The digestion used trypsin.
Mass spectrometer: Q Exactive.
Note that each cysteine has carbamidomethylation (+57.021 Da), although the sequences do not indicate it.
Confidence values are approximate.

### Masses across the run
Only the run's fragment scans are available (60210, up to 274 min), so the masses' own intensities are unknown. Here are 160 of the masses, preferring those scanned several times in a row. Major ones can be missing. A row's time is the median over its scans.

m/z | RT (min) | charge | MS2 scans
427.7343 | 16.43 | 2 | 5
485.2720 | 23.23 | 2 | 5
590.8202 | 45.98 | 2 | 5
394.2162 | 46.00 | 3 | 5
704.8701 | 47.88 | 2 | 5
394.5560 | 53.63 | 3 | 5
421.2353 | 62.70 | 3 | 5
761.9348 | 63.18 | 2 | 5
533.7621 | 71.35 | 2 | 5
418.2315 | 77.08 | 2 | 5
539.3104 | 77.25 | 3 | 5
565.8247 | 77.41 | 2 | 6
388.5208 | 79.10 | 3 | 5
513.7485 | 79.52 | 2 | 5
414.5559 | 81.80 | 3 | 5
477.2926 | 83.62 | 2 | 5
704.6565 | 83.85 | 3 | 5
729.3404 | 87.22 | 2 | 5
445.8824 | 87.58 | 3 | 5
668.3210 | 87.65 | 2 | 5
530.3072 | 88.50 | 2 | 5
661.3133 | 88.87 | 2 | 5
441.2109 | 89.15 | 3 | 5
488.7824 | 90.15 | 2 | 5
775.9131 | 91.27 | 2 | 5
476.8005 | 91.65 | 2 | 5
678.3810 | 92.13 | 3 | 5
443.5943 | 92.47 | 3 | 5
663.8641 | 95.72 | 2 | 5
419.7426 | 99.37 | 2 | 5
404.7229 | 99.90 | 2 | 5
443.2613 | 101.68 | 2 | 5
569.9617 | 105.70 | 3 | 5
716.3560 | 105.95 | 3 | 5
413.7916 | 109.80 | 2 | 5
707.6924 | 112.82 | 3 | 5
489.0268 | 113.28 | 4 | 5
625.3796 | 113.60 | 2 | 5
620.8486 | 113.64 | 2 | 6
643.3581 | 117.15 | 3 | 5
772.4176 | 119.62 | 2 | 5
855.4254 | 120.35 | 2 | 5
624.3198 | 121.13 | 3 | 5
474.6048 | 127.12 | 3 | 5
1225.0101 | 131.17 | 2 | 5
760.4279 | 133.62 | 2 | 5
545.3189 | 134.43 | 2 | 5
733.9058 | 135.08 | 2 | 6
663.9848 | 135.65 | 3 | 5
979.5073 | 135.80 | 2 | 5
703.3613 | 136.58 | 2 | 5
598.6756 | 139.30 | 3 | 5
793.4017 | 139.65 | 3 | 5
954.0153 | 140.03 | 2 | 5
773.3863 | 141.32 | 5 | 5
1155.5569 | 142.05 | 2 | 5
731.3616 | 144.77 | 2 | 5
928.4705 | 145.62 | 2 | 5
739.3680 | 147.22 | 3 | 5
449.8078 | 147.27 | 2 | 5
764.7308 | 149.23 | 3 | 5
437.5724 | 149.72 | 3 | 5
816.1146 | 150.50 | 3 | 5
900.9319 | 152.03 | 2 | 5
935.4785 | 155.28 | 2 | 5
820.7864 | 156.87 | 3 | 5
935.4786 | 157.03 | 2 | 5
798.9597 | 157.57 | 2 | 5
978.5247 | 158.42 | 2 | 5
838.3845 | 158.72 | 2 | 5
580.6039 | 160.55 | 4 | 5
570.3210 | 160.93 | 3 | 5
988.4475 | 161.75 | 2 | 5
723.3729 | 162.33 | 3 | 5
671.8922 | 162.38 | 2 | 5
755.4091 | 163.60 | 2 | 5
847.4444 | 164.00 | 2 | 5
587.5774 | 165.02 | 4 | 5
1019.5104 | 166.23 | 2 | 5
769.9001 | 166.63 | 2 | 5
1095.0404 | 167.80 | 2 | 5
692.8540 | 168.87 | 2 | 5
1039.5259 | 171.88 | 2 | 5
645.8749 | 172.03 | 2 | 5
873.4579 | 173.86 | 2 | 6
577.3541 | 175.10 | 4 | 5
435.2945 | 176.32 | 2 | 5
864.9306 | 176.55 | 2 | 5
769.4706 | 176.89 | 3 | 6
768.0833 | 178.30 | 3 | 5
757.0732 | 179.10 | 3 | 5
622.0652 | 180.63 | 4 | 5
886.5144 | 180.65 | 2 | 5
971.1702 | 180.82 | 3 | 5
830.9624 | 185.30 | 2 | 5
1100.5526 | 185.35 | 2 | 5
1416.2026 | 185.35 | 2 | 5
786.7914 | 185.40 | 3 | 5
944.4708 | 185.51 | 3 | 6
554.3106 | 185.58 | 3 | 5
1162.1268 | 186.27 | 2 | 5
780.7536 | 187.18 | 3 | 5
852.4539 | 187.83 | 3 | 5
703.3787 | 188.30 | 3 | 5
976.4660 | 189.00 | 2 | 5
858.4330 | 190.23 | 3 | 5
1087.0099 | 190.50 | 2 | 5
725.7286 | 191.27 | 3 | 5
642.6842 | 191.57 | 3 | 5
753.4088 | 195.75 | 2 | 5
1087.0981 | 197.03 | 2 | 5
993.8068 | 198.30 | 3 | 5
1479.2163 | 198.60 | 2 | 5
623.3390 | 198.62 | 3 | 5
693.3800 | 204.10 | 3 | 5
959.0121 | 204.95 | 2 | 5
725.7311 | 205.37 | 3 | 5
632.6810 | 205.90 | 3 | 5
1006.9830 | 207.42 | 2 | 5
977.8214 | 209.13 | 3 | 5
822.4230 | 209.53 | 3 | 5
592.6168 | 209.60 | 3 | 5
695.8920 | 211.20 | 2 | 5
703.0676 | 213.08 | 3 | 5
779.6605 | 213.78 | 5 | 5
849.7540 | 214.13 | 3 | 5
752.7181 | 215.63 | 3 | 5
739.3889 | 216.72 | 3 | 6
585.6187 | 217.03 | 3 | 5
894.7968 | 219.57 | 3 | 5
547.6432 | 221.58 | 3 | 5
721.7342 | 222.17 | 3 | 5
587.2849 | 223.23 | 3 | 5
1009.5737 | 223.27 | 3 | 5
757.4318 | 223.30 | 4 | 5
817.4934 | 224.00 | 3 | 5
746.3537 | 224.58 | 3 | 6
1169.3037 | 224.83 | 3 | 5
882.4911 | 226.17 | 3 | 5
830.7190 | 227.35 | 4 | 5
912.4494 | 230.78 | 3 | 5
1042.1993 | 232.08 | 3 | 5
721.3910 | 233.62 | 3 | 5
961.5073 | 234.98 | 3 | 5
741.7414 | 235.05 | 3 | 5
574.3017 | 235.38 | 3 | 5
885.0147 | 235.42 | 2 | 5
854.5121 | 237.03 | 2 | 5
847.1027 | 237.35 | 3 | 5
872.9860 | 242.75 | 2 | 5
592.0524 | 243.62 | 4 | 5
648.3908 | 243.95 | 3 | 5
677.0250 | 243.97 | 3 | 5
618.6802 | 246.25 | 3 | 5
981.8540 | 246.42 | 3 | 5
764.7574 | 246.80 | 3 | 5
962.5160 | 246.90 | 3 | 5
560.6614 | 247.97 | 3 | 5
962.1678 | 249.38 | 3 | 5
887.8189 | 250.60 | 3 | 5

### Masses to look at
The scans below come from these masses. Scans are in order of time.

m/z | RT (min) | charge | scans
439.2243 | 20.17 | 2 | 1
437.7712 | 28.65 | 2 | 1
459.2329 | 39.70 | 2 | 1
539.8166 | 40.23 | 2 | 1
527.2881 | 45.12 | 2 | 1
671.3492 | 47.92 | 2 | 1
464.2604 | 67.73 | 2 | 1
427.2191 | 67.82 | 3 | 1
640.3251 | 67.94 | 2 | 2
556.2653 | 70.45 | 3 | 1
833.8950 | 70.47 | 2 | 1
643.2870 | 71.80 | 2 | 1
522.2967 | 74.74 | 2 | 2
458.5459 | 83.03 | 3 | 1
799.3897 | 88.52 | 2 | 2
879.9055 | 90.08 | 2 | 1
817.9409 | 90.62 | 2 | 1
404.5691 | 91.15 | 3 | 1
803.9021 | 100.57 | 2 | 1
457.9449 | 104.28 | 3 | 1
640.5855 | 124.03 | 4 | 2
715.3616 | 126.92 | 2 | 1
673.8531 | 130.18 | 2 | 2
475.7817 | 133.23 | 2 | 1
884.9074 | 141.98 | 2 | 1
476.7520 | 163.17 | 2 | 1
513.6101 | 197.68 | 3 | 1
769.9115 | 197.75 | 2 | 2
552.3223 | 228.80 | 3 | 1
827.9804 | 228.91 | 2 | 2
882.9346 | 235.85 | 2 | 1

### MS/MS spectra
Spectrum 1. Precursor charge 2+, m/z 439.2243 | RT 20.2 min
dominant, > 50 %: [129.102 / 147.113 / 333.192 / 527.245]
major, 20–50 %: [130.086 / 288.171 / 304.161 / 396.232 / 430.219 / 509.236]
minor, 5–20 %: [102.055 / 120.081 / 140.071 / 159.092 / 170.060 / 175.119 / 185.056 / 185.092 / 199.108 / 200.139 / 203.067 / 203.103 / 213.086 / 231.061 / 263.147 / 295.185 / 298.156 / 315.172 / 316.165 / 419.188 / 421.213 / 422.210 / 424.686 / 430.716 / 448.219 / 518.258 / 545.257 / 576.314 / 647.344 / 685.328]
Explained peaks:
m/z 129.102: y_1-H2O
m/z 333.192: y_2
m/z 527.245: b_5-H2O
m/z 147.113: y_1
m/z 130.086: y_1-NH3
m/z 430.219: precursor-H2O^2
m/z 316.165: y_2-NH3
m/z 159.092: imm. W
m/z 102.055: a_1
m/z 448.219: y_3
m/z 200.139: internal AK
m/z 545.257: b_5
m/z 213.086: b_2-H2O
m/z 203.103: a_2
m/z 576.314: y_4
m/z 430.716: precursor-NH3^2
m/z 315.172: y_5-H2O^2
Shortlist:
#1 ETAKDWK [99%]

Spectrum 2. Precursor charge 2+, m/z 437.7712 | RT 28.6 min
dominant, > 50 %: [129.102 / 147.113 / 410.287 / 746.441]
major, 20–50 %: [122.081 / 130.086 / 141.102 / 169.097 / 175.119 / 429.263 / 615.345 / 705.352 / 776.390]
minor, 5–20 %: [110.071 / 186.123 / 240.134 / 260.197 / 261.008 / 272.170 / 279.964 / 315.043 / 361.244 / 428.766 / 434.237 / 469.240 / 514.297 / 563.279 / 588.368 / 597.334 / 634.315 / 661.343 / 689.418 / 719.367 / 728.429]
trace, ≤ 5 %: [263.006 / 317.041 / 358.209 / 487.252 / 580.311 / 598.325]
Explained peaks:
m/z 129.102: y_1-H2O
m/z 746.441: y_8
m/z 147.113: y_1
m/z 169.097: b_2-NH3
m/z 130.086: y_1-NH3
m/z 615.345: b_7
m/z 514.297: b_6
m/z 597.334: b_7-H2O
m/z 728.429: b_8
m/z 689.418: y_7
m/z 361.244: y_3
m/z 588.368: y_6
m/z 260.197: y_2
m/z 428.766: precursor-H2O^2
m/z 186.123: b_2
Shortlist:
#1 KGTGGITIK [99%]

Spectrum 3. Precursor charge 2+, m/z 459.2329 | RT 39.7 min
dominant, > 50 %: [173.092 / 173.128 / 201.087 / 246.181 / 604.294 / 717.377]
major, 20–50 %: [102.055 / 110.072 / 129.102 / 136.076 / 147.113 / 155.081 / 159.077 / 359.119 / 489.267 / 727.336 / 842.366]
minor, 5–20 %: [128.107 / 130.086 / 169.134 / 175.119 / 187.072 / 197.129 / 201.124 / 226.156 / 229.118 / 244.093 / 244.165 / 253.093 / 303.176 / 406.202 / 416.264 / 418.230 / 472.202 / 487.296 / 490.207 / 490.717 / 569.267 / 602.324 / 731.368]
Explained peaks: -
Shortlist: unknown

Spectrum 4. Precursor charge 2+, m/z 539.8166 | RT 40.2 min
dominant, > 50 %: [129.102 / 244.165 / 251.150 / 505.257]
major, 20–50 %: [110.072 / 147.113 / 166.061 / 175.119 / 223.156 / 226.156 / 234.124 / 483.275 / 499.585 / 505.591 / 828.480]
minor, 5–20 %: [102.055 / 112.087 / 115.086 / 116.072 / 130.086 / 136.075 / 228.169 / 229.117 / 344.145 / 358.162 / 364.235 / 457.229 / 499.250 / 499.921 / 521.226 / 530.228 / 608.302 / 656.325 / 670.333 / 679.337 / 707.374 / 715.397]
Explained peaks:
m/z 251.150: b_2
m/z 129.102: y_1-H2O
m/z 244.165: y_2
m/z 110.072: imm. H
m/z 828.480: y_7
m/z 223.156: a_2
m/z 226.156: y_2-H2O
m/z 147.113: y_1
m/z 483.275: y_8^2
m/z 715.397: y_6
m/z 457.229: internal LDEV
m/z 358.162: internal LDE
m/z 608.302: b_5
m/z 130.086: y_1-NH3
m/z 344.145: internal DEV
m/z 364.235: b_3
m/z 229.117: internal LD
m/z 228.169: internal VK
m/z 707.374: b_6
m/z 102.055: imm. E
Shortlist:
#1 LHLDEVKPK [99%]

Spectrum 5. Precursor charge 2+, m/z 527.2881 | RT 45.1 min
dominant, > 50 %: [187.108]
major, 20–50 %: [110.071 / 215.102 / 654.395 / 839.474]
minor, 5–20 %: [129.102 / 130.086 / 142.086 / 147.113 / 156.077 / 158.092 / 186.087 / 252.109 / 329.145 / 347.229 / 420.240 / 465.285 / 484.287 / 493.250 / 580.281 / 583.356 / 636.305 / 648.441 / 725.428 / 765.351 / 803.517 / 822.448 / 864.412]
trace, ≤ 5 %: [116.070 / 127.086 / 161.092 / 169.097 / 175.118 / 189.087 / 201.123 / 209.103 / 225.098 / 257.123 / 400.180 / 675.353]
Explained peaks:
m/z 187.108: a_2
m/z 839.474: y_8
m/z 110.071: imm. H
m/z 215.102: b_2
m/z 654.395: y_6
m/z 725.428: y_7
m/z 484.287: y_4
m/z 329.145: b_3
m/z 583.356: y_5
m/z 129.102: y_1-H2O
m/z 347.229: y_3
m/z 147.113: y_1
m/z 158.092: internal NA-CO
m/z 822.448: y_8-NH3
m/z 186.087: internal NA
m/z 420.240: y_8^2
m/z 130.086: y_1-NH3
m/z 257.123: internal NAA
m/z 400.180: b_4
m/z 225.098: internal HS
m/z 201.123: internal SI
Shortlist:
#1 DVNAAVHSIK [99%]

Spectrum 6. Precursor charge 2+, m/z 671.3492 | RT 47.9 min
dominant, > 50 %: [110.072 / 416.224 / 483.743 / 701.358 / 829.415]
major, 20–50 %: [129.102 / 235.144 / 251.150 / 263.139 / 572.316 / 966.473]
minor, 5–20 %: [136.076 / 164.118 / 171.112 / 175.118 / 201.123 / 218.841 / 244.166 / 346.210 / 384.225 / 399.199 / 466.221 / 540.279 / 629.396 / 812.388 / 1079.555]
Explained peaks:
m/z 829.415: y_8
m/z 483.743: y_9^2
m/z 110.072: imm. H
m/z 701.358: y_7
m/z 416.224: y_4
m/z 263.139: b_2
m/z 966.473: y_9
m/z 572.316: y_6
m/z 235.144: a_2
m/z 251.150: internal LH
m/z 175.118: y_1
m/z 136.076: imm. Y
m/z 399.199: y_4-NH3
m/z 812.388: y_8-NH3
m/z 1079.555: y_10
m/z 540.279: y_10^2
Shortlist:
#1 VYLHQEGVPGSR [99%]

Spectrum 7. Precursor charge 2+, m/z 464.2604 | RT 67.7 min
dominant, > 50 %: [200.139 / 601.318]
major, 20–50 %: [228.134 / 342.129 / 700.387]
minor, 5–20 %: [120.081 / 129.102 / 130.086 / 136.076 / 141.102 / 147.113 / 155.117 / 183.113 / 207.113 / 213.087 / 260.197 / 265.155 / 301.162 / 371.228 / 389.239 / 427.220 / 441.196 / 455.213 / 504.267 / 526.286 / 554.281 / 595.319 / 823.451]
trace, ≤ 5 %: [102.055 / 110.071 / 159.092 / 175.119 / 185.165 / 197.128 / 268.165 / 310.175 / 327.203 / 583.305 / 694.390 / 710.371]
Explained peaks:
m/z 200.139: a_2
m/z 601.318: y_5
m/z 700.387: y_6
m/z 228.134: b_2
m/z 342.129: internal PDE
m/z 455.213: internal PDEI
m/z 129.102: y_1-H2O
m/z 441.196: internal VPDE
m/z 260.197: y_2
m/z 147.113: y_1
m/z 301.162: y_5^2
m/z 213.087: internal PD
m/z 504.267: y_4
m/z 389.239: y_3
m/z 371.228: y_3-H2O
m/z 130.086: y_1-NH3
m/z 327.203: b_3
m/z 102.055: imm. E
m/z 197.128: internal VP
m/z 310.175: b_3-NH3
m/z 583.305: y_5-H2O
Shortlist:
#1 NIVPDEIK [99%]

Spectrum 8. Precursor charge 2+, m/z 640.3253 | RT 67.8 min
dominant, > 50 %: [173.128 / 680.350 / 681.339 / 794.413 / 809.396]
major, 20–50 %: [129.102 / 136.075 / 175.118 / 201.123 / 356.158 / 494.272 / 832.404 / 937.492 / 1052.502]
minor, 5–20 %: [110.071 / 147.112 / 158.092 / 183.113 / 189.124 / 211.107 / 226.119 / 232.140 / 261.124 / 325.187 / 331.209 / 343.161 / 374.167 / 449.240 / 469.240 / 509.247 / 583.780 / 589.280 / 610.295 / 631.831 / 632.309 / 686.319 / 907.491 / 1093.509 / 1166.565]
Explained peaks:
m/z 680.350: y_5
m/z 809.396: y_6
m/z 136.075: imm. Y
m/z 494.272: y_4
m/z 1052.502: y_8
m/z 175.118: y_1
m/z 937.492: y_7
m/z 583.780: y_9^2
m/z 158.092: y_1-NH3
m/z 1166.565: y_9
m/z 331.209: y_3
m/z 469.240: y_7^2
m/z 232.140: y_2
m/z 343.161: b_3
m/z 211.107: b_2-NH3
Shortlist:
#1 INDKEWYVGR [99%]

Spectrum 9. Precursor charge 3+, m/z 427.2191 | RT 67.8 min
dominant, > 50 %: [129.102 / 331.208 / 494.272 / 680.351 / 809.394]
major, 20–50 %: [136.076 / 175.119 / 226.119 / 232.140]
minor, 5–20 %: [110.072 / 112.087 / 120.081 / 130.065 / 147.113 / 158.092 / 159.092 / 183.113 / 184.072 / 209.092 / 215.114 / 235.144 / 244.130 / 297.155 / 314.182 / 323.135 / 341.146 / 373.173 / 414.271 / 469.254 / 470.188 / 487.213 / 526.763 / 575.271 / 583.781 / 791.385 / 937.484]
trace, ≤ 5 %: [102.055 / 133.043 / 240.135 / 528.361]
The same neutral mass as scan 8, at another charge and at about the same time. The peaks in common include scan 8's y_1, y_2, y_3, y_4, y_5, y_6, y_7 and y_9^2.
Explained peaks:
m/z 680.351: y_5
m/z 809.394: y_6
m/z 494.272: y_4
m/z 331.208: y_3
m/z 136.076: imm. Y
m/z 232.140: y_2
m/z 175.119: y_1
m/z 791.385: y_6-H2O
m/z 158.092: y_1-NH3
m/z 159.092: imm. W
m/z 487.213: internal NDKE
m/z 937.484: y_7
m/z 526.763: y_8^2
m/z 215.114: y_2-NH3
m/z 244.130: internal DK
m/z 583.781: y_9^2
m/z 314.182: y_3-NH3
m/z 112.087: imm. R-NH3
m/z 575.271: y_9-NH3^2
m/z 373.173: internal DKE
m/z 102.055: imm. E
Shortlist:
#1 INDKEWYVGR [99%]

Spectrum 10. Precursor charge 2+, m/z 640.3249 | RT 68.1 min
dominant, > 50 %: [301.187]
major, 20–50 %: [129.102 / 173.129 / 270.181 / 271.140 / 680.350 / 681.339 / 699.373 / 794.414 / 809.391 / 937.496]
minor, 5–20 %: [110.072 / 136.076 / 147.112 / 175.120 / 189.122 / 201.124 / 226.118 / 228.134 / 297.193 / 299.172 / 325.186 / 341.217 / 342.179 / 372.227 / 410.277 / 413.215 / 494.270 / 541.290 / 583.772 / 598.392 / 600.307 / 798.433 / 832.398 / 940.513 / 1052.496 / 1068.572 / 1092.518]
Same neutral mass as scan 9, in a different charge state and at about the same time. Shared peaks include scan 9's y_1, y_4, y_5, y_6, y_7 and y_9^2.
Explained peaks:
m/z 809.391: y_6
m/z 937.496: y_7
m/z 680.350: y_5
m/z 600.307: b_5
m/z 494.270: y_4
m/z 136.076: imm. Y
m/z 175.120: y_1
m/z 228.134: b_2
m/z 1052.496: y_8
m/z 583.772: y_9^2
Shortlist:
#1 INDKEWYVGR [99%]

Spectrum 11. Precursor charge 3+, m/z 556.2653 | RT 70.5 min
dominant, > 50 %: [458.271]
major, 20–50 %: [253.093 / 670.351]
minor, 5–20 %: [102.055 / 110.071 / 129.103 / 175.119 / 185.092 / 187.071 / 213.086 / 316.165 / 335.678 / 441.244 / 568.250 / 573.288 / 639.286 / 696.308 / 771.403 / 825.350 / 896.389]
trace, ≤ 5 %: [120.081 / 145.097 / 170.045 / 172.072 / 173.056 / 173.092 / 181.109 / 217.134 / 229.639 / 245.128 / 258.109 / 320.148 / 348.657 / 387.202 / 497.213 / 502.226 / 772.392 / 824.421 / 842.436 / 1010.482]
Explained peaks:
m/z 458.271: y_4
m/z 670.351: y_6
m/z 253.093: b_2
m/z 568.250: b_5
m/z 696.308: b_7
m/z 825.350: b_8
m/z 639.286: b_6
m/z 102.055: imm. E
m/z 110.071: imm. H
m/z 187.071: internal GE
m/z 213.086: internal DP
m/z 335.678: y_6^2
m/z 896.389: b_9
m/z 175.119: y_1
m/z 771.403: y_7
m/z 185.092: internal PS
m/z 441.244: y_4-NH3
m/z 316.165: internal PFA
m/z 497.213: b_4
m/z 842.436: y_8
m/z 320.148: b_6^2
m/z 245.128: internal PF
m/z 173.092: internal AT
m/z 217.134: internal PF-CO
m/z 387.202: internal PFAA
m/z 120.081: imm. F
m/z 824.421: y_8-H2O
m/z 258.109: internal AGE
m/z 229.639: y_4^2
m/z 1010.482: y_10-H2O
m/z 145.097: internal AT-CO
m/z 348.657: b_7^2
Shortlist:
#1 HDPFAAGEATPDPSVR [99%]

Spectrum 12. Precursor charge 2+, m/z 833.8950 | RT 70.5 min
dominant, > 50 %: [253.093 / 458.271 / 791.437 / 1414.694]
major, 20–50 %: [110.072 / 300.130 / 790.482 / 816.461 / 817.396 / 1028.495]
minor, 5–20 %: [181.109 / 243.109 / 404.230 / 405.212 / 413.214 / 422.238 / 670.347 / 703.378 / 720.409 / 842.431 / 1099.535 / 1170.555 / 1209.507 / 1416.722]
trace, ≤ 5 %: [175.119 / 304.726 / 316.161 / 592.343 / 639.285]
The same neutral mass as scan 11, in a different charge state and at about the same time. Shared peaks include that scan's b_2, b_6, y_1, y_4, y_6 and y_8.
Explained peaks:
m/z 458.271: y_4
m/z 253.093: b_2
m/z 1414.694: y_14
m/z 110.072: imm. H
m/z 1028.495: y_10
m/z 1209.507: b_12
m/z 1099.535: y_11
m/z 670.347: y_6
m/z 1170.555: y_12
m/z 842.431: y_8
m/z 175.119: y_1
m/z 639.285: b_6
Shortlist:
#1 HDPFAAGEATPDPSVR [99%]

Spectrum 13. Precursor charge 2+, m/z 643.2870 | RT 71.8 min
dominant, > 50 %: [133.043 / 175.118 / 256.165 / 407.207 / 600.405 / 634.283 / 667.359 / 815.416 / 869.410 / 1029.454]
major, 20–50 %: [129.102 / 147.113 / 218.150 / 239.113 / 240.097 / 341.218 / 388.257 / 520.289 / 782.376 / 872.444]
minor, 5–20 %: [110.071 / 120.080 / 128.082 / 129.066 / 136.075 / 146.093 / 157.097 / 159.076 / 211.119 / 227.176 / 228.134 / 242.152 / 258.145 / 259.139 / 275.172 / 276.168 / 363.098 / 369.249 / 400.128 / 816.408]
Explained peaks:
m/z 869.410: y_7
m/z 667.359: y_5
m/z 634.283: precursor-H2O^2
m/z 1029.454: y_8
m/z 133.043: imm. C(cam)
m/z 407.207: y_3
m/z 175.118: y_1
m/z 239.113: b_2-H2O
m/z 520.289: y_4
m/z 240.097: b_2-NH3
m/z 782.376: y_6
m/z 400.128: b_3-NH3
m/z 120.080: imm. F
m/z 259.139: y_2-NH3
m/z 276.168: y_2
m/z 363.098: internal CSD
Shortlist:
#1 QQCSDFIMTR [99%]

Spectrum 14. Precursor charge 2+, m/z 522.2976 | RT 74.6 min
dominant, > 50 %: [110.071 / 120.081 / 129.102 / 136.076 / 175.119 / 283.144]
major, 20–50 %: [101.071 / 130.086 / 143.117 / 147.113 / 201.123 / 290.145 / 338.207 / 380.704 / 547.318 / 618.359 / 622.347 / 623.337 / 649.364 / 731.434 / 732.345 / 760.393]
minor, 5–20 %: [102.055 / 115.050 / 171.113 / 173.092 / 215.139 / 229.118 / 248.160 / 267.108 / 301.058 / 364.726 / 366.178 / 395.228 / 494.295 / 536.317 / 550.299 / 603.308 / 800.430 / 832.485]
Explained peaks:
m/z 120.081: imm. F
m/z 129.102: y_1-H2O
m/z 110.071: imm. H
m/z 380.704: y_6^2
m/z 147.113: y_1
m/z 760.393: y_6
m/z 143.117: a_2
m/z 130.086: y_1-NH3
m/z 623.337: y_5
m/z 649.364: b_6
m/z 248.160: y_2
m/z 171.113: b_2
m/z 366.178: internal HEV
m/z 550.299: b_5
m/z 102.055: imm. E
m/z 494.295: y_4
m/z 395.228: y_3
Shortlist:
#1 GLIHEVFTK [99%]

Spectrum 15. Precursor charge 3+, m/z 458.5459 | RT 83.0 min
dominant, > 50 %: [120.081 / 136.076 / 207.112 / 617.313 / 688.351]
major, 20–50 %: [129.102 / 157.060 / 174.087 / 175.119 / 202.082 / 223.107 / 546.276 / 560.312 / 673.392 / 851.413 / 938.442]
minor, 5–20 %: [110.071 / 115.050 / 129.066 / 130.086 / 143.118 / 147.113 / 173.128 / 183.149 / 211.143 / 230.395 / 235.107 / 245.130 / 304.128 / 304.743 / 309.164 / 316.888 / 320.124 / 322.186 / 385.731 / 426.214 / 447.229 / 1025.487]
Explained peaks:
m/z 688.351: y_6
m/z 120.081: imm. F
m/z 136.076: imm. Y
m/z 617.313: y_5
m/z 207.112: internal SF-CO
m/z 546.276: y_4
m/z 175.119: y_1
m/z 851.413: y_7
m/z 174.087: a_2
m/z 938.442: y_8
m/z 202.082: b_2
m/z 322.186: y_2
m/z 235.107: internal SF
m/z 426.214: y_7^2
m/z 309.164: y_5^2
m/z 110.071: imm. H
Shortlist:
#1 NSFSSYAASHFR [99%]

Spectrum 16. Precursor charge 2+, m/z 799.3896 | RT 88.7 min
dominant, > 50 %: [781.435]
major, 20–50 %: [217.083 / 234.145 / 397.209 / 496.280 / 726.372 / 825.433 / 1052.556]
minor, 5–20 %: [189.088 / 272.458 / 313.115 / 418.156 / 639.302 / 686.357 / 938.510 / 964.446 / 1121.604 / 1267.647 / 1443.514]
Explained peaks:
m/z 726.372: y_6
m/z 217.083: b_2
m/z 825.433: y_7
m/z 1052.556: y_9
m/z 234.145: y_2
m/z 397.209: y_3
m/z 496.280: y_4
m/z 189.088: a_2
m/z 938.510: y_8
m/z 1267.647: y_11
m/z 313.115: b_3-H2O
m/z 418.156: b_4
Shortlist:
#1 SENSQNLVTEVYSK [99%]

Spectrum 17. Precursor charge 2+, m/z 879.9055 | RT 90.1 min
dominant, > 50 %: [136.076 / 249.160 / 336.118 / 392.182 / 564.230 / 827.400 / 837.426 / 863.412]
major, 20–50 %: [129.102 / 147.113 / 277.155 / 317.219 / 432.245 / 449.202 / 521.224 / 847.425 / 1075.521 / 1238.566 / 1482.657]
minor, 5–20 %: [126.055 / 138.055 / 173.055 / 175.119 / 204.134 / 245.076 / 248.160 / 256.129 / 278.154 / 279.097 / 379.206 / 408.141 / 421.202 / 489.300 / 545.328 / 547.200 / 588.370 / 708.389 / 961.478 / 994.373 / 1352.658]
Explained peaks:
m/z 136.076: imm. Y
m/z 392.182: b_3
m/z 249.160: a_2
m/z 1482.657: y_12
m/z 1075.521: y_9
m/z 147.113: y_1
m/z 129.102: y_1-H2O
m/z 521.224: b_4
m/z 277.155: b_2
m/z 248.160: y_2
m/z 245.076: internal DE
m/z 408.141: internal YDE
m/z 279.097: internal YD
m/z 489.300: y_4
m/z 961.478: y_8
m/z 588.370: y_5
Shortlist:
#1 IYDEYNDEEVQITK [99%]

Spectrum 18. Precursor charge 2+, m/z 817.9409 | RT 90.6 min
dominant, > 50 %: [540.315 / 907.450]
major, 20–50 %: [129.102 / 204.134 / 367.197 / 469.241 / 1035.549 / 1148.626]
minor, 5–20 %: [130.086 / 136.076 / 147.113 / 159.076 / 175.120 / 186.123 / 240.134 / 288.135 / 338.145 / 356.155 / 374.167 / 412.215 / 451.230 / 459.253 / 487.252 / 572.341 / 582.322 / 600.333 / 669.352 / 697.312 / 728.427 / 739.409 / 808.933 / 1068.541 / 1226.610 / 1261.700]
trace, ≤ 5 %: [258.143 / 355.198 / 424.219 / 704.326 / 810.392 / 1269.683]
Explained peaks:
m/z 907.450: y_8
m/z 1035.549: y_9
m/z 129.102: y_1-H2O
m/z 367.197: y_3
m/z 469.241: b_6-H2O
m/z 1148.626: y_10
m/z 204.134: y_2
m/z 136.076: imm. Y
m/z 147.113: y_1
m/z 159.076: b_2
m/z 582.322: b_7-H2O
m/z 487.252: b_6
m/z 356.155: b_5-H2O
m/z 728.427: b_8
m/z 600.333: b_7
m/z 697.312: y_6
m/z 186.123: y_2-H2O
m/z 572.341: a_7
m/z 240.134: internal GSL-H2O
m/z 1261.700: y_11
m/z 459.253: a_6
m/z 808.933: precursor-H2O^2
m/z 374.167: b_5
m/z 130.086: y_1-NH3
m/z 704.326: internal PLNSEY
m/z 258.143: internal GSL
m/z 810.392: y_7
Shortlist:
#1 TGAGSLLKPLNSEYGK [99%]

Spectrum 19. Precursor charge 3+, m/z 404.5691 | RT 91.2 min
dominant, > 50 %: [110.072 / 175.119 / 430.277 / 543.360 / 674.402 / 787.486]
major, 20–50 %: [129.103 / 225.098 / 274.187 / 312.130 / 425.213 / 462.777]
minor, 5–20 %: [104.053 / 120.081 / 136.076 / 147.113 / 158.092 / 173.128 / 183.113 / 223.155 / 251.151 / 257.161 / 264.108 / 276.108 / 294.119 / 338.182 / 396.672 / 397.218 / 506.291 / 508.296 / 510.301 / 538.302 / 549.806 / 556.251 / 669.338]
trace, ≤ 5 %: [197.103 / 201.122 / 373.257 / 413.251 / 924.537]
Explained peaks:
m/z 674.402: y_6
m/z 787.486: y_7
m/z 430.277: y_4
m/z 110.072: imm. H
m/z 175.119: y_1
m/z 543.360: y_5
m/z 312.130: internal SSH
m/z 425.213: b_4
m/z 462.777: y_8^2
m/z 225.098: internal SH
m/z 274.187: y_2
m/z 294.119: internal SSH-H2O
m/z 251.151: internal HL
m/z 538.302: b_5
m/z 257.161: y_2-NH3
m/z 223.155: internal HL-CO
m/z 397.218: a_4
m/z 338.182: internal SHL
m/z 173.128: a_2
m/z 158.092: y_1-NH3
m/z 510.301: a_5
m/z 104.053: imm. M
m/z 549.806: y_10^2
m/z 669.338: b_6
m/z 506.291: y_9^2
m/z 183.113: b_2-H2O
m/z 924.537: y_8
m/z 197.103: internal SH-CO
m/z 373.257: y_3
m/z 201.122: b_2
m/z 413.251: y_4-NH3
Shortlist:
#1 LSSHLMLGVVR [99%]

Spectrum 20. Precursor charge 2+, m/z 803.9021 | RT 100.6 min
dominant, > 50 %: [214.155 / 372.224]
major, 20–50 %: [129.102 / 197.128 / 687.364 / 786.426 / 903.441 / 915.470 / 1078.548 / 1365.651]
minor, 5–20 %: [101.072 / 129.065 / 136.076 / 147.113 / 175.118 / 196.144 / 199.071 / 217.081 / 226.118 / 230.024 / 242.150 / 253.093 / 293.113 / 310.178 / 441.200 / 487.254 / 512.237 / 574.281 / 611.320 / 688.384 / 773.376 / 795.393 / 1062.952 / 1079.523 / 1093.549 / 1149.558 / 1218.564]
Explained peaks:
m/z 372.224: y_3
m/z 214.155: a_2
m/z 1365.651: y_12
m/z 129.102: y_1-H2O
m/z 1078.548: y_9
m/z 915.470: y_8
m/z 786.426: y_7
m/z 687.364: y_6
m/z 574.281: y_5
m/z 242.150: b_2
m/z 147.113: y_1
m/z 226.118: internal PQ
m/z 1149.558: y_10
m/z 136.076: imm. Y
m/z 199.071: internal SE-H2O
m/z 293.113: internal YE
m/z 217.081: internal SE
m/z 441.200: b_4-NH3
m/z 101.072: a_1
m/z 795.393: precursor-NH3^2
m/z 487.254: y_4
m/z 1218.564: b_11-NH3
m/z 512.237: b_5-NH3
Shortlist:
#1 QISEAYEVLSDPQK [99%]

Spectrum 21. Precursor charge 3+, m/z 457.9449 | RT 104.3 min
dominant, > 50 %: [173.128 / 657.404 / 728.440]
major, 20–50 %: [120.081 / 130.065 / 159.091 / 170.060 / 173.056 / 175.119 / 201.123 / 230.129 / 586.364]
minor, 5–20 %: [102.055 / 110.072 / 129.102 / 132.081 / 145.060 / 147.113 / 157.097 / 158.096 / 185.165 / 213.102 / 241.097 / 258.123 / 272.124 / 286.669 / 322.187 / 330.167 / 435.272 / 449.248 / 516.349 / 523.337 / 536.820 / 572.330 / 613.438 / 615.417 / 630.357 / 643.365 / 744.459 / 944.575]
Explained peaks:
m/z 173.128: a_2
m/z 201.123: b_2
m/z 744.459: y_6
m/z 129.102: y_1-H2O
m/z 615.417: y_5
m/z 536.820: y_10^2
m/z 944.575: y_8
m/z 516.349: y_4
m/z 102.055: imm. E
m/z 330.167: internal SLE
m/z 147.113: y_1
Shortlist:
#1 SIVGASLEVIQKK [99%]

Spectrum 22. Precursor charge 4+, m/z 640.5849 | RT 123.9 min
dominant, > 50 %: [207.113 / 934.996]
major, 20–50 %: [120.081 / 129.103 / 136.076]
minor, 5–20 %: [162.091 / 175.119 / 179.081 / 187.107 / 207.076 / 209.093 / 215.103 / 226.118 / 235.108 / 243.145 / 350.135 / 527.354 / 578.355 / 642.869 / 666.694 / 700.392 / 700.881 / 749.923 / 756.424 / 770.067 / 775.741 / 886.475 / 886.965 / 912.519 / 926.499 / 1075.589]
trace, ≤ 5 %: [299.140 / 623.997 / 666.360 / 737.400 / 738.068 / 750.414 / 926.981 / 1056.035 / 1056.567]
Explained peaks:
m/z 934.996: y_19^2
m/z 207.113: a_2
m/z 120.081: imm. F
m/z 243.145: internal NK
m/z 775.741: y_23^3
m/z 642.869: y_13^2
m/z 187.107: internal DV-CO
m/z 235.108: b_2
m/z 886.475: y_18^2
m/z 700.392: y_14^2
m/z 926.499: y_19-NH3^2
m/z 578.355: y_12^2
m/z 350.135: b_3
m/z 175.119: y_1
m/z 749.923: y_15^2
m/z 215.103: internal DV
m/z 666.360: y_20^3
m/z 737.400: y_22^3
Shortlist:
#1 SFDVNKPGSEVDEIRGGVAGGSILR [90%]

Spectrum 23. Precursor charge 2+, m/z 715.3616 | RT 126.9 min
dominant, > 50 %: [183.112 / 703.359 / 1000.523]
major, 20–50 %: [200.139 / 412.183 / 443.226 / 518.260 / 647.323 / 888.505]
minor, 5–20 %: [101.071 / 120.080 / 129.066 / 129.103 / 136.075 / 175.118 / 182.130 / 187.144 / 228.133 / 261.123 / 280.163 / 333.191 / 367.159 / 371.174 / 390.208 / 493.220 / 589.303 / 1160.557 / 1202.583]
Explained peaks:
m/z 703.359: y_5
m/z 1000.523: y_8
m/z 200.139: a_2
m/z 412.183: b_4-H2O
m/z 493.220: y_3
m/z 101.071: a_1
m/z 1202.583: y_10
m/z 371.174: internal PLC
m/z 129.103: y_1-H2O
m/z 228.133: b_2
m/z 333.191: y_2
Shortlist:
#1 QVSDPSLPLCWK [90%]

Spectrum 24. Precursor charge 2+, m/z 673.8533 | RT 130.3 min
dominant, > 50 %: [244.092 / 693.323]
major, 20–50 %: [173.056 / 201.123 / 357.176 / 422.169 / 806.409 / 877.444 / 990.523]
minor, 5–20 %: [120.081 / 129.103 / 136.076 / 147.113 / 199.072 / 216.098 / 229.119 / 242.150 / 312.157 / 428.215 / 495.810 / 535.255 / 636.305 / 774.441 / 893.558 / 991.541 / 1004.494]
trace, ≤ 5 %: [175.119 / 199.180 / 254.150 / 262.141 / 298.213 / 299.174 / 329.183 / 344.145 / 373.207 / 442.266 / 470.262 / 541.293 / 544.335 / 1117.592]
Explained peaks:
m/z 244.092: b_3
m/z 693.323: y_6
m/z 877.444: y_8
m/z 806.409: y_7
m/z 422.169: y_3
m/z 357.176: b_4
m/z 173.056: b_2
m/z 990.523: y_9
m/z 535.255: y_4
m/z 147.113: y_1
m/z 129.103: y_1-H2O
m/z 636.305: y_5
m/z 242.150: internal GAL
m/z 216.098: a_3
m/z 541.293: b_6
m/z 262.141: y_2
m/z 329.183: a_4
m/z 470.262: b_5
m/z 298.213: internal ALL
m/z 442.266: a_5
Shortlist:
#1 DGALLAIGTLCDK [99%]

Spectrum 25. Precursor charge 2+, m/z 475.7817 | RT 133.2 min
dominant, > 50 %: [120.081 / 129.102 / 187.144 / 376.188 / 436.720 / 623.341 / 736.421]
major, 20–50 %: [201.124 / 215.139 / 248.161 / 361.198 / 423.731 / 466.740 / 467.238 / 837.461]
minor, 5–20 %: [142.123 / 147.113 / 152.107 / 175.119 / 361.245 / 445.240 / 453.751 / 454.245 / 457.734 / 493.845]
Explained peaks:
m/z 187.144: a_2
m/z 129.102: y_1-H2O
m/z 623.341: y_5
m/z 736.421: y_6
m/z 120.081: imm. F
m/z 376.188: internal IFD
m/z 215.139: b_2
m/z 248.161: y_2
m/z 361.245: y_3
m/z 147.113: y_1
Shortlist:
#1 LTIFDITK [99%]

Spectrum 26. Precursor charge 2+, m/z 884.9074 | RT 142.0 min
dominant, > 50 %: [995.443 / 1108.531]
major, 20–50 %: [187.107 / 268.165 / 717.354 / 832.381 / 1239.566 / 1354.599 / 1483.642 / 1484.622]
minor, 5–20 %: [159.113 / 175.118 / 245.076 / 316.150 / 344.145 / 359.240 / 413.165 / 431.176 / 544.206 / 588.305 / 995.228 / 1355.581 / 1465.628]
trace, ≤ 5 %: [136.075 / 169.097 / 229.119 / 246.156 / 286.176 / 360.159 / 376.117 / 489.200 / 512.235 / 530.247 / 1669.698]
Explained peaks:
m/z 995.443: y_8
m/z 1108.531: y_9
m/z 832.381: y_7
m/z 1354.599: y_11
m/z 1239.566: y_10
m/z 1483.642: y_12
m/z 717.354: y_6
m/z 268.165: b_3-H2O
m/z 187.107: b_2
m/z 359.240: y_3
m/z 344.145: internal VED
m/z 175.118: y_1
m/z 245.076: internal ED
m/z 159.113: a_2
m/z 1465.628: y_12-H2O
m/z 588.305: y_5
m/z 316.150: internal SVE
m/z 431.176: internal SVED
m/z 376.117: internal EDM
m/z 246.156: y_2
m/z 229.119: internal VE
m/z 136.075: imm. Y
m/z 512.235: b_5-H2O
m/z 286.176: b_3
m/z 530.247: b_5
m/z 169.097: b_2-H2O
m/z 489.200: internal EDML
m/z 360.159: internal DML
Shortlist:
#1 VSVEDMLYDENDIAR [99%]

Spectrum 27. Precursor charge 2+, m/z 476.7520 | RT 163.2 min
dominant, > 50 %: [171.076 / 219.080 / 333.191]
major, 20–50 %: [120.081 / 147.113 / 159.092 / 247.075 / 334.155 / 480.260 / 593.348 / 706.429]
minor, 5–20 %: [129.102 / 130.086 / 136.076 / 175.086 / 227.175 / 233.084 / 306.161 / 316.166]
Explained peaks:
m/z 219.080: a_2
m/z 333.191: y_2
m/z 480.260: y_3
m/z 247.075: b_2
m/z 706.429: y_5
m/z 593.348: y_4
m/z 120.081: imm. F
m/z 159.092: imm. W
m/z 147.113: y_1
m/z 334.155: internal FW
m/z 227.175: internal LI
m/z 129.102: y_1-H2O
m/z 306.161: internal FW-CO
m/z 130.086: y_1-NH3
m/z 316.166: y_2-NH3
Shortlist:
#1 DMLIFWK [70%]
#2 DMLLFWK [25%]
The sequence fits with Ile and with Leu.

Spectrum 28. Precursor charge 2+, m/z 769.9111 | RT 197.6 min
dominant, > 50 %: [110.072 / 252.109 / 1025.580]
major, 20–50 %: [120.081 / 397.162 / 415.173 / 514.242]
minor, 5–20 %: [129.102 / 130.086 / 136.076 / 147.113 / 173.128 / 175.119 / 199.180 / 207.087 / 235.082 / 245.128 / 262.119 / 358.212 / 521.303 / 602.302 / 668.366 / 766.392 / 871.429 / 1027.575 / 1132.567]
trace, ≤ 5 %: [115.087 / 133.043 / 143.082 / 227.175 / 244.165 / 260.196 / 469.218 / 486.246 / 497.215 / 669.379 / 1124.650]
Explained peaks:
m/z 110.072: imm. H
m/z 1025.580: y_8
m/z 252.109: b_2
m/z 120.081: imm. F
m/z 415.173: b_3
m/z 397.162: b_3-H2O
m/z 514.242: b_4
m/z 147.113: y_1
m/z 136.076: imm. Y
m/z 129.102: y_1-H2O
m/z 358.212: internal PFL
m/z 871.429: b_7
m/z 130.086: y_1-NH3
m/z 235.082: b_2-NH3
m/z 262.119: internal FN
m/z 245.128: internal PF
m/z 766.392: internal PFLFNF
m/z 1132.567: b_9
m/z 521.303: y_4
m/z 668.366: y_5
m/z 1124.650: y_9
m/z 486.246: a_4
m/z 497.215: b_4-NH3
m/z 260.196: y_2
Shortlist:
#1 HNYVPFLFNFLK [99%]

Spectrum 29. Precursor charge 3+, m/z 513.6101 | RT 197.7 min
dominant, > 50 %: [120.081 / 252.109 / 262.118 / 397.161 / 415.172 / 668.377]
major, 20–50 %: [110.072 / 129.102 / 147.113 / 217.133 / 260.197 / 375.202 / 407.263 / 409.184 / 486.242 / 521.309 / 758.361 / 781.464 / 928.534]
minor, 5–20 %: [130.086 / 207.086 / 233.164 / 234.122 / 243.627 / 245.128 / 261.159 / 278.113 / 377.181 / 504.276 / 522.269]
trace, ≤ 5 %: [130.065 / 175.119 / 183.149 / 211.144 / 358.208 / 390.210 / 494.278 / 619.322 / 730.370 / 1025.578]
Same neutral mass as scan 28, in a different charge state and at about the same time. Shared peaks include scan 28's b_2, b_3, y_1, y_2, y_4, y_5 and y_8.
Explained peaks:
m/z 415.172: b_3
m/z 120.081: imm. F
m/z 252.109: b_2
m/z 397.161: b_3-H2O
m/z 668.377: y_5
m/z 262.118: internal FN
m/z 110.072: imm. H
m/z 409.184: internal FNF
m/z 781.464: y_6
m/z 375.202: internal LFN
m/z 217.133: internal PF-CO
m/z 521.309: y_4
m/z 260.197: y_2
m/z 147.113: y_1
m/z 129.102: y_1-H2O
m/z 928.534: y_7
m/z 758.361: b_6
m/z 407.263: y_3
m/z 245.128: internal PF
m/z 504.276: y_4-NH3
m/z 130.086: y_1-NH3
m/z 261.159: y_4^2
m/z 234.122: internal FN-CO
m/z 278.113: internal NY
m/z 522.269: internal FLFN
m/z 377.181: internal NYV
m/z 730.370: a_6
m/z 1025.578: y_8
m/z 619.322: internal PFLFN
Shortlist:
#1 HNYVPFLFNFLK [99%]

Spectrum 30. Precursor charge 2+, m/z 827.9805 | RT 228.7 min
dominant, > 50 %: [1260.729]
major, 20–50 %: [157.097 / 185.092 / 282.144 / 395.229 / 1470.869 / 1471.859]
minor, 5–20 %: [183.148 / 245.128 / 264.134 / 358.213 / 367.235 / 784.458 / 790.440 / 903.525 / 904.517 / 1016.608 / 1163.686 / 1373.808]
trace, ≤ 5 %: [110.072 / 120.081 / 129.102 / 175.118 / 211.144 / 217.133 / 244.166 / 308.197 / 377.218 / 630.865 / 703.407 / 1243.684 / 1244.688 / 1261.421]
Explained peaks:
m/z 1260.729: y_11
m/z 282.144: b_3
m/z 1470.869: y_13
m/z 185.092: b_2
m/z 157.097: a_2
m/z 395.229: b_4
m/z 784.458: y_14^2
m/z 367.235: a_4
m/z 903.525: y_8
m/z 790.440: y_7
m/z 264.134: b_3-H2O
m/z 1016.608: y_9
m/z 183.148: internal PL-CO
m/z 245.128: y_2-NH3
m/z 1163.686: y_10
m/z 1373.808: y_12
m/z 358.213: internal LPF
m/z 308.197: internal PPL
m/z 703.407: y_6
m/z 211.144: internal PL
m/z 175.118: y_1
m/z 377.218: b_4-H2O
m/z 1244.688: y_11-NH3 M+1
m/z 1243.684: y_11-NH3
m/z 120.081: imm. F
m/z 630.865: y_11^2
Shortlist:
#1 SPPLPFLLSSLLQSR [99%]

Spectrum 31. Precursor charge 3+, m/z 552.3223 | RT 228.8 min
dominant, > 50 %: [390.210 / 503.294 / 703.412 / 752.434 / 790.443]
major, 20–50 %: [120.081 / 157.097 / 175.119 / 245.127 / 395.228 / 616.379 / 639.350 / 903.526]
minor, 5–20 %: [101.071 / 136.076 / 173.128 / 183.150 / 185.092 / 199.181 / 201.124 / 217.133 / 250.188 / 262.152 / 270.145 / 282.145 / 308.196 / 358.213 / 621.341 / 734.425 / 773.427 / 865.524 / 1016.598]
The same neutral mass as scan 30, in a different charge state and at about the same time. Recurring here: scan 30's b_2, b_3, b_4, y_1, y_6, y_7 and y_8.
Explained peaks:
m/z 790.443: y_7
m/z 503.294: y_4
m/z 703.412: y_6
m/z 752.434: b_7
m/z 390.210: y_3
m/z 157.097: a_2
m/z 639.350: b_6
m/z 120.081: imm. F
m/z 903.526: y_8
m/z 245.127: y_2-NH3
m/z 616.379: y_5
m/z 395.228: b_4
m/z 175.119: y_1
m/z 358.213: internal LPF
m/z 734.425: b_7-H2O
m/z 262.152: y_2
m/z 173.128: internal LS-CO
m/z 185.092: b_2
m/z 282.145: b_3
m/z 308.196: internal PPL
m/z 865.524: b_8
m/z 621.341: b_6-H2O
m/z 201.124: internal LS
m/z 101.071: imm. Q
Shortlist:
#1 SPPLPFLLSSLLQSR [99%]

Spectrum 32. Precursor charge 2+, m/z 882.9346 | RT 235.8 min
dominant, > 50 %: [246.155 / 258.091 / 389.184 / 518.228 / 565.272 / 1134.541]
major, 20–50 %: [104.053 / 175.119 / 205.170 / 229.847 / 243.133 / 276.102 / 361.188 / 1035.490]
Explained peaks:
m/z 1134.541: y_10
m/z 389.184: b_3
m/z 518.228: b_4
m/z 258.091: b_2-H2O
m/z 246.155: y_2
m/z 565.272: y_5
m/z 1035.490: y_9
m/z 243.133: internal LE
m/z 104.053: imm. M
m/z 276.102: b_2
m/z 361.188: y_3
m/z 175.119: y_1
Shortlist:
#1 (carb)-TMLEIVNQLDGFDAR [90%]

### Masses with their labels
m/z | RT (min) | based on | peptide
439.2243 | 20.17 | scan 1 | ETAKDWK
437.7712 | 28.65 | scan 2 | KGTGGITIK
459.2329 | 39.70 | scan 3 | unknown
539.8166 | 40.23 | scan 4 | LHLDEVKPK
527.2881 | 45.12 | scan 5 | DVNAAVHSIK
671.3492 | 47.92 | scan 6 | VYLHQEGVPGSR
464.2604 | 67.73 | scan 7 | NIVPDEIK
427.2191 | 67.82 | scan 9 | INDKEWYVGR
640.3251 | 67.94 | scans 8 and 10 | INDKEWYVGR
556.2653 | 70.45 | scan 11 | HDPFAAGEATPDPSVR
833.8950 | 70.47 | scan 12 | HDPFAAGEATPDPSVR
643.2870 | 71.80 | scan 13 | QQCSDFIMTR
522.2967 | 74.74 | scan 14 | GLIHEVFTK
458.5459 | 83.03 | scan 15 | NSFSSYAASHFR
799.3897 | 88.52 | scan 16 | SENSQNLVTEVYSK
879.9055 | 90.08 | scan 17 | IYDEYNDEEVQITK
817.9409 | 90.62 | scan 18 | TGAGSLLKPLNSEYGK
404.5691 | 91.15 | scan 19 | LSSHLMLGVVR
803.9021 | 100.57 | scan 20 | QISEAYEVLSDPQK
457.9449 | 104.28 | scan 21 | SIVGASLEVIQKK
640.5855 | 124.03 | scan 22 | SFDVNKPGSEVDEIRGGVAGGSILR
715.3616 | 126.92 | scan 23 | QVSDPSLPLCWK
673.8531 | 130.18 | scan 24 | DGALLAIGTLCDK
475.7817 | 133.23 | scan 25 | LTIFDITK
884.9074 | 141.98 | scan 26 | VSVEDMLYDENDIAR
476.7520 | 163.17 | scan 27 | DMLIFWK (I or L uncertain)
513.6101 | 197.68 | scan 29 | HNYVPFLFNFLK
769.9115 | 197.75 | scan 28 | HNYVPFLFNFLK
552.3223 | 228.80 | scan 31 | SPPLPFLLSSLLQSR
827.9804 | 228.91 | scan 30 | SPPLPFLLSSLLQSR
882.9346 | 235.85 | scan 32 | (carb)-TMLEIVNQLDGFDAR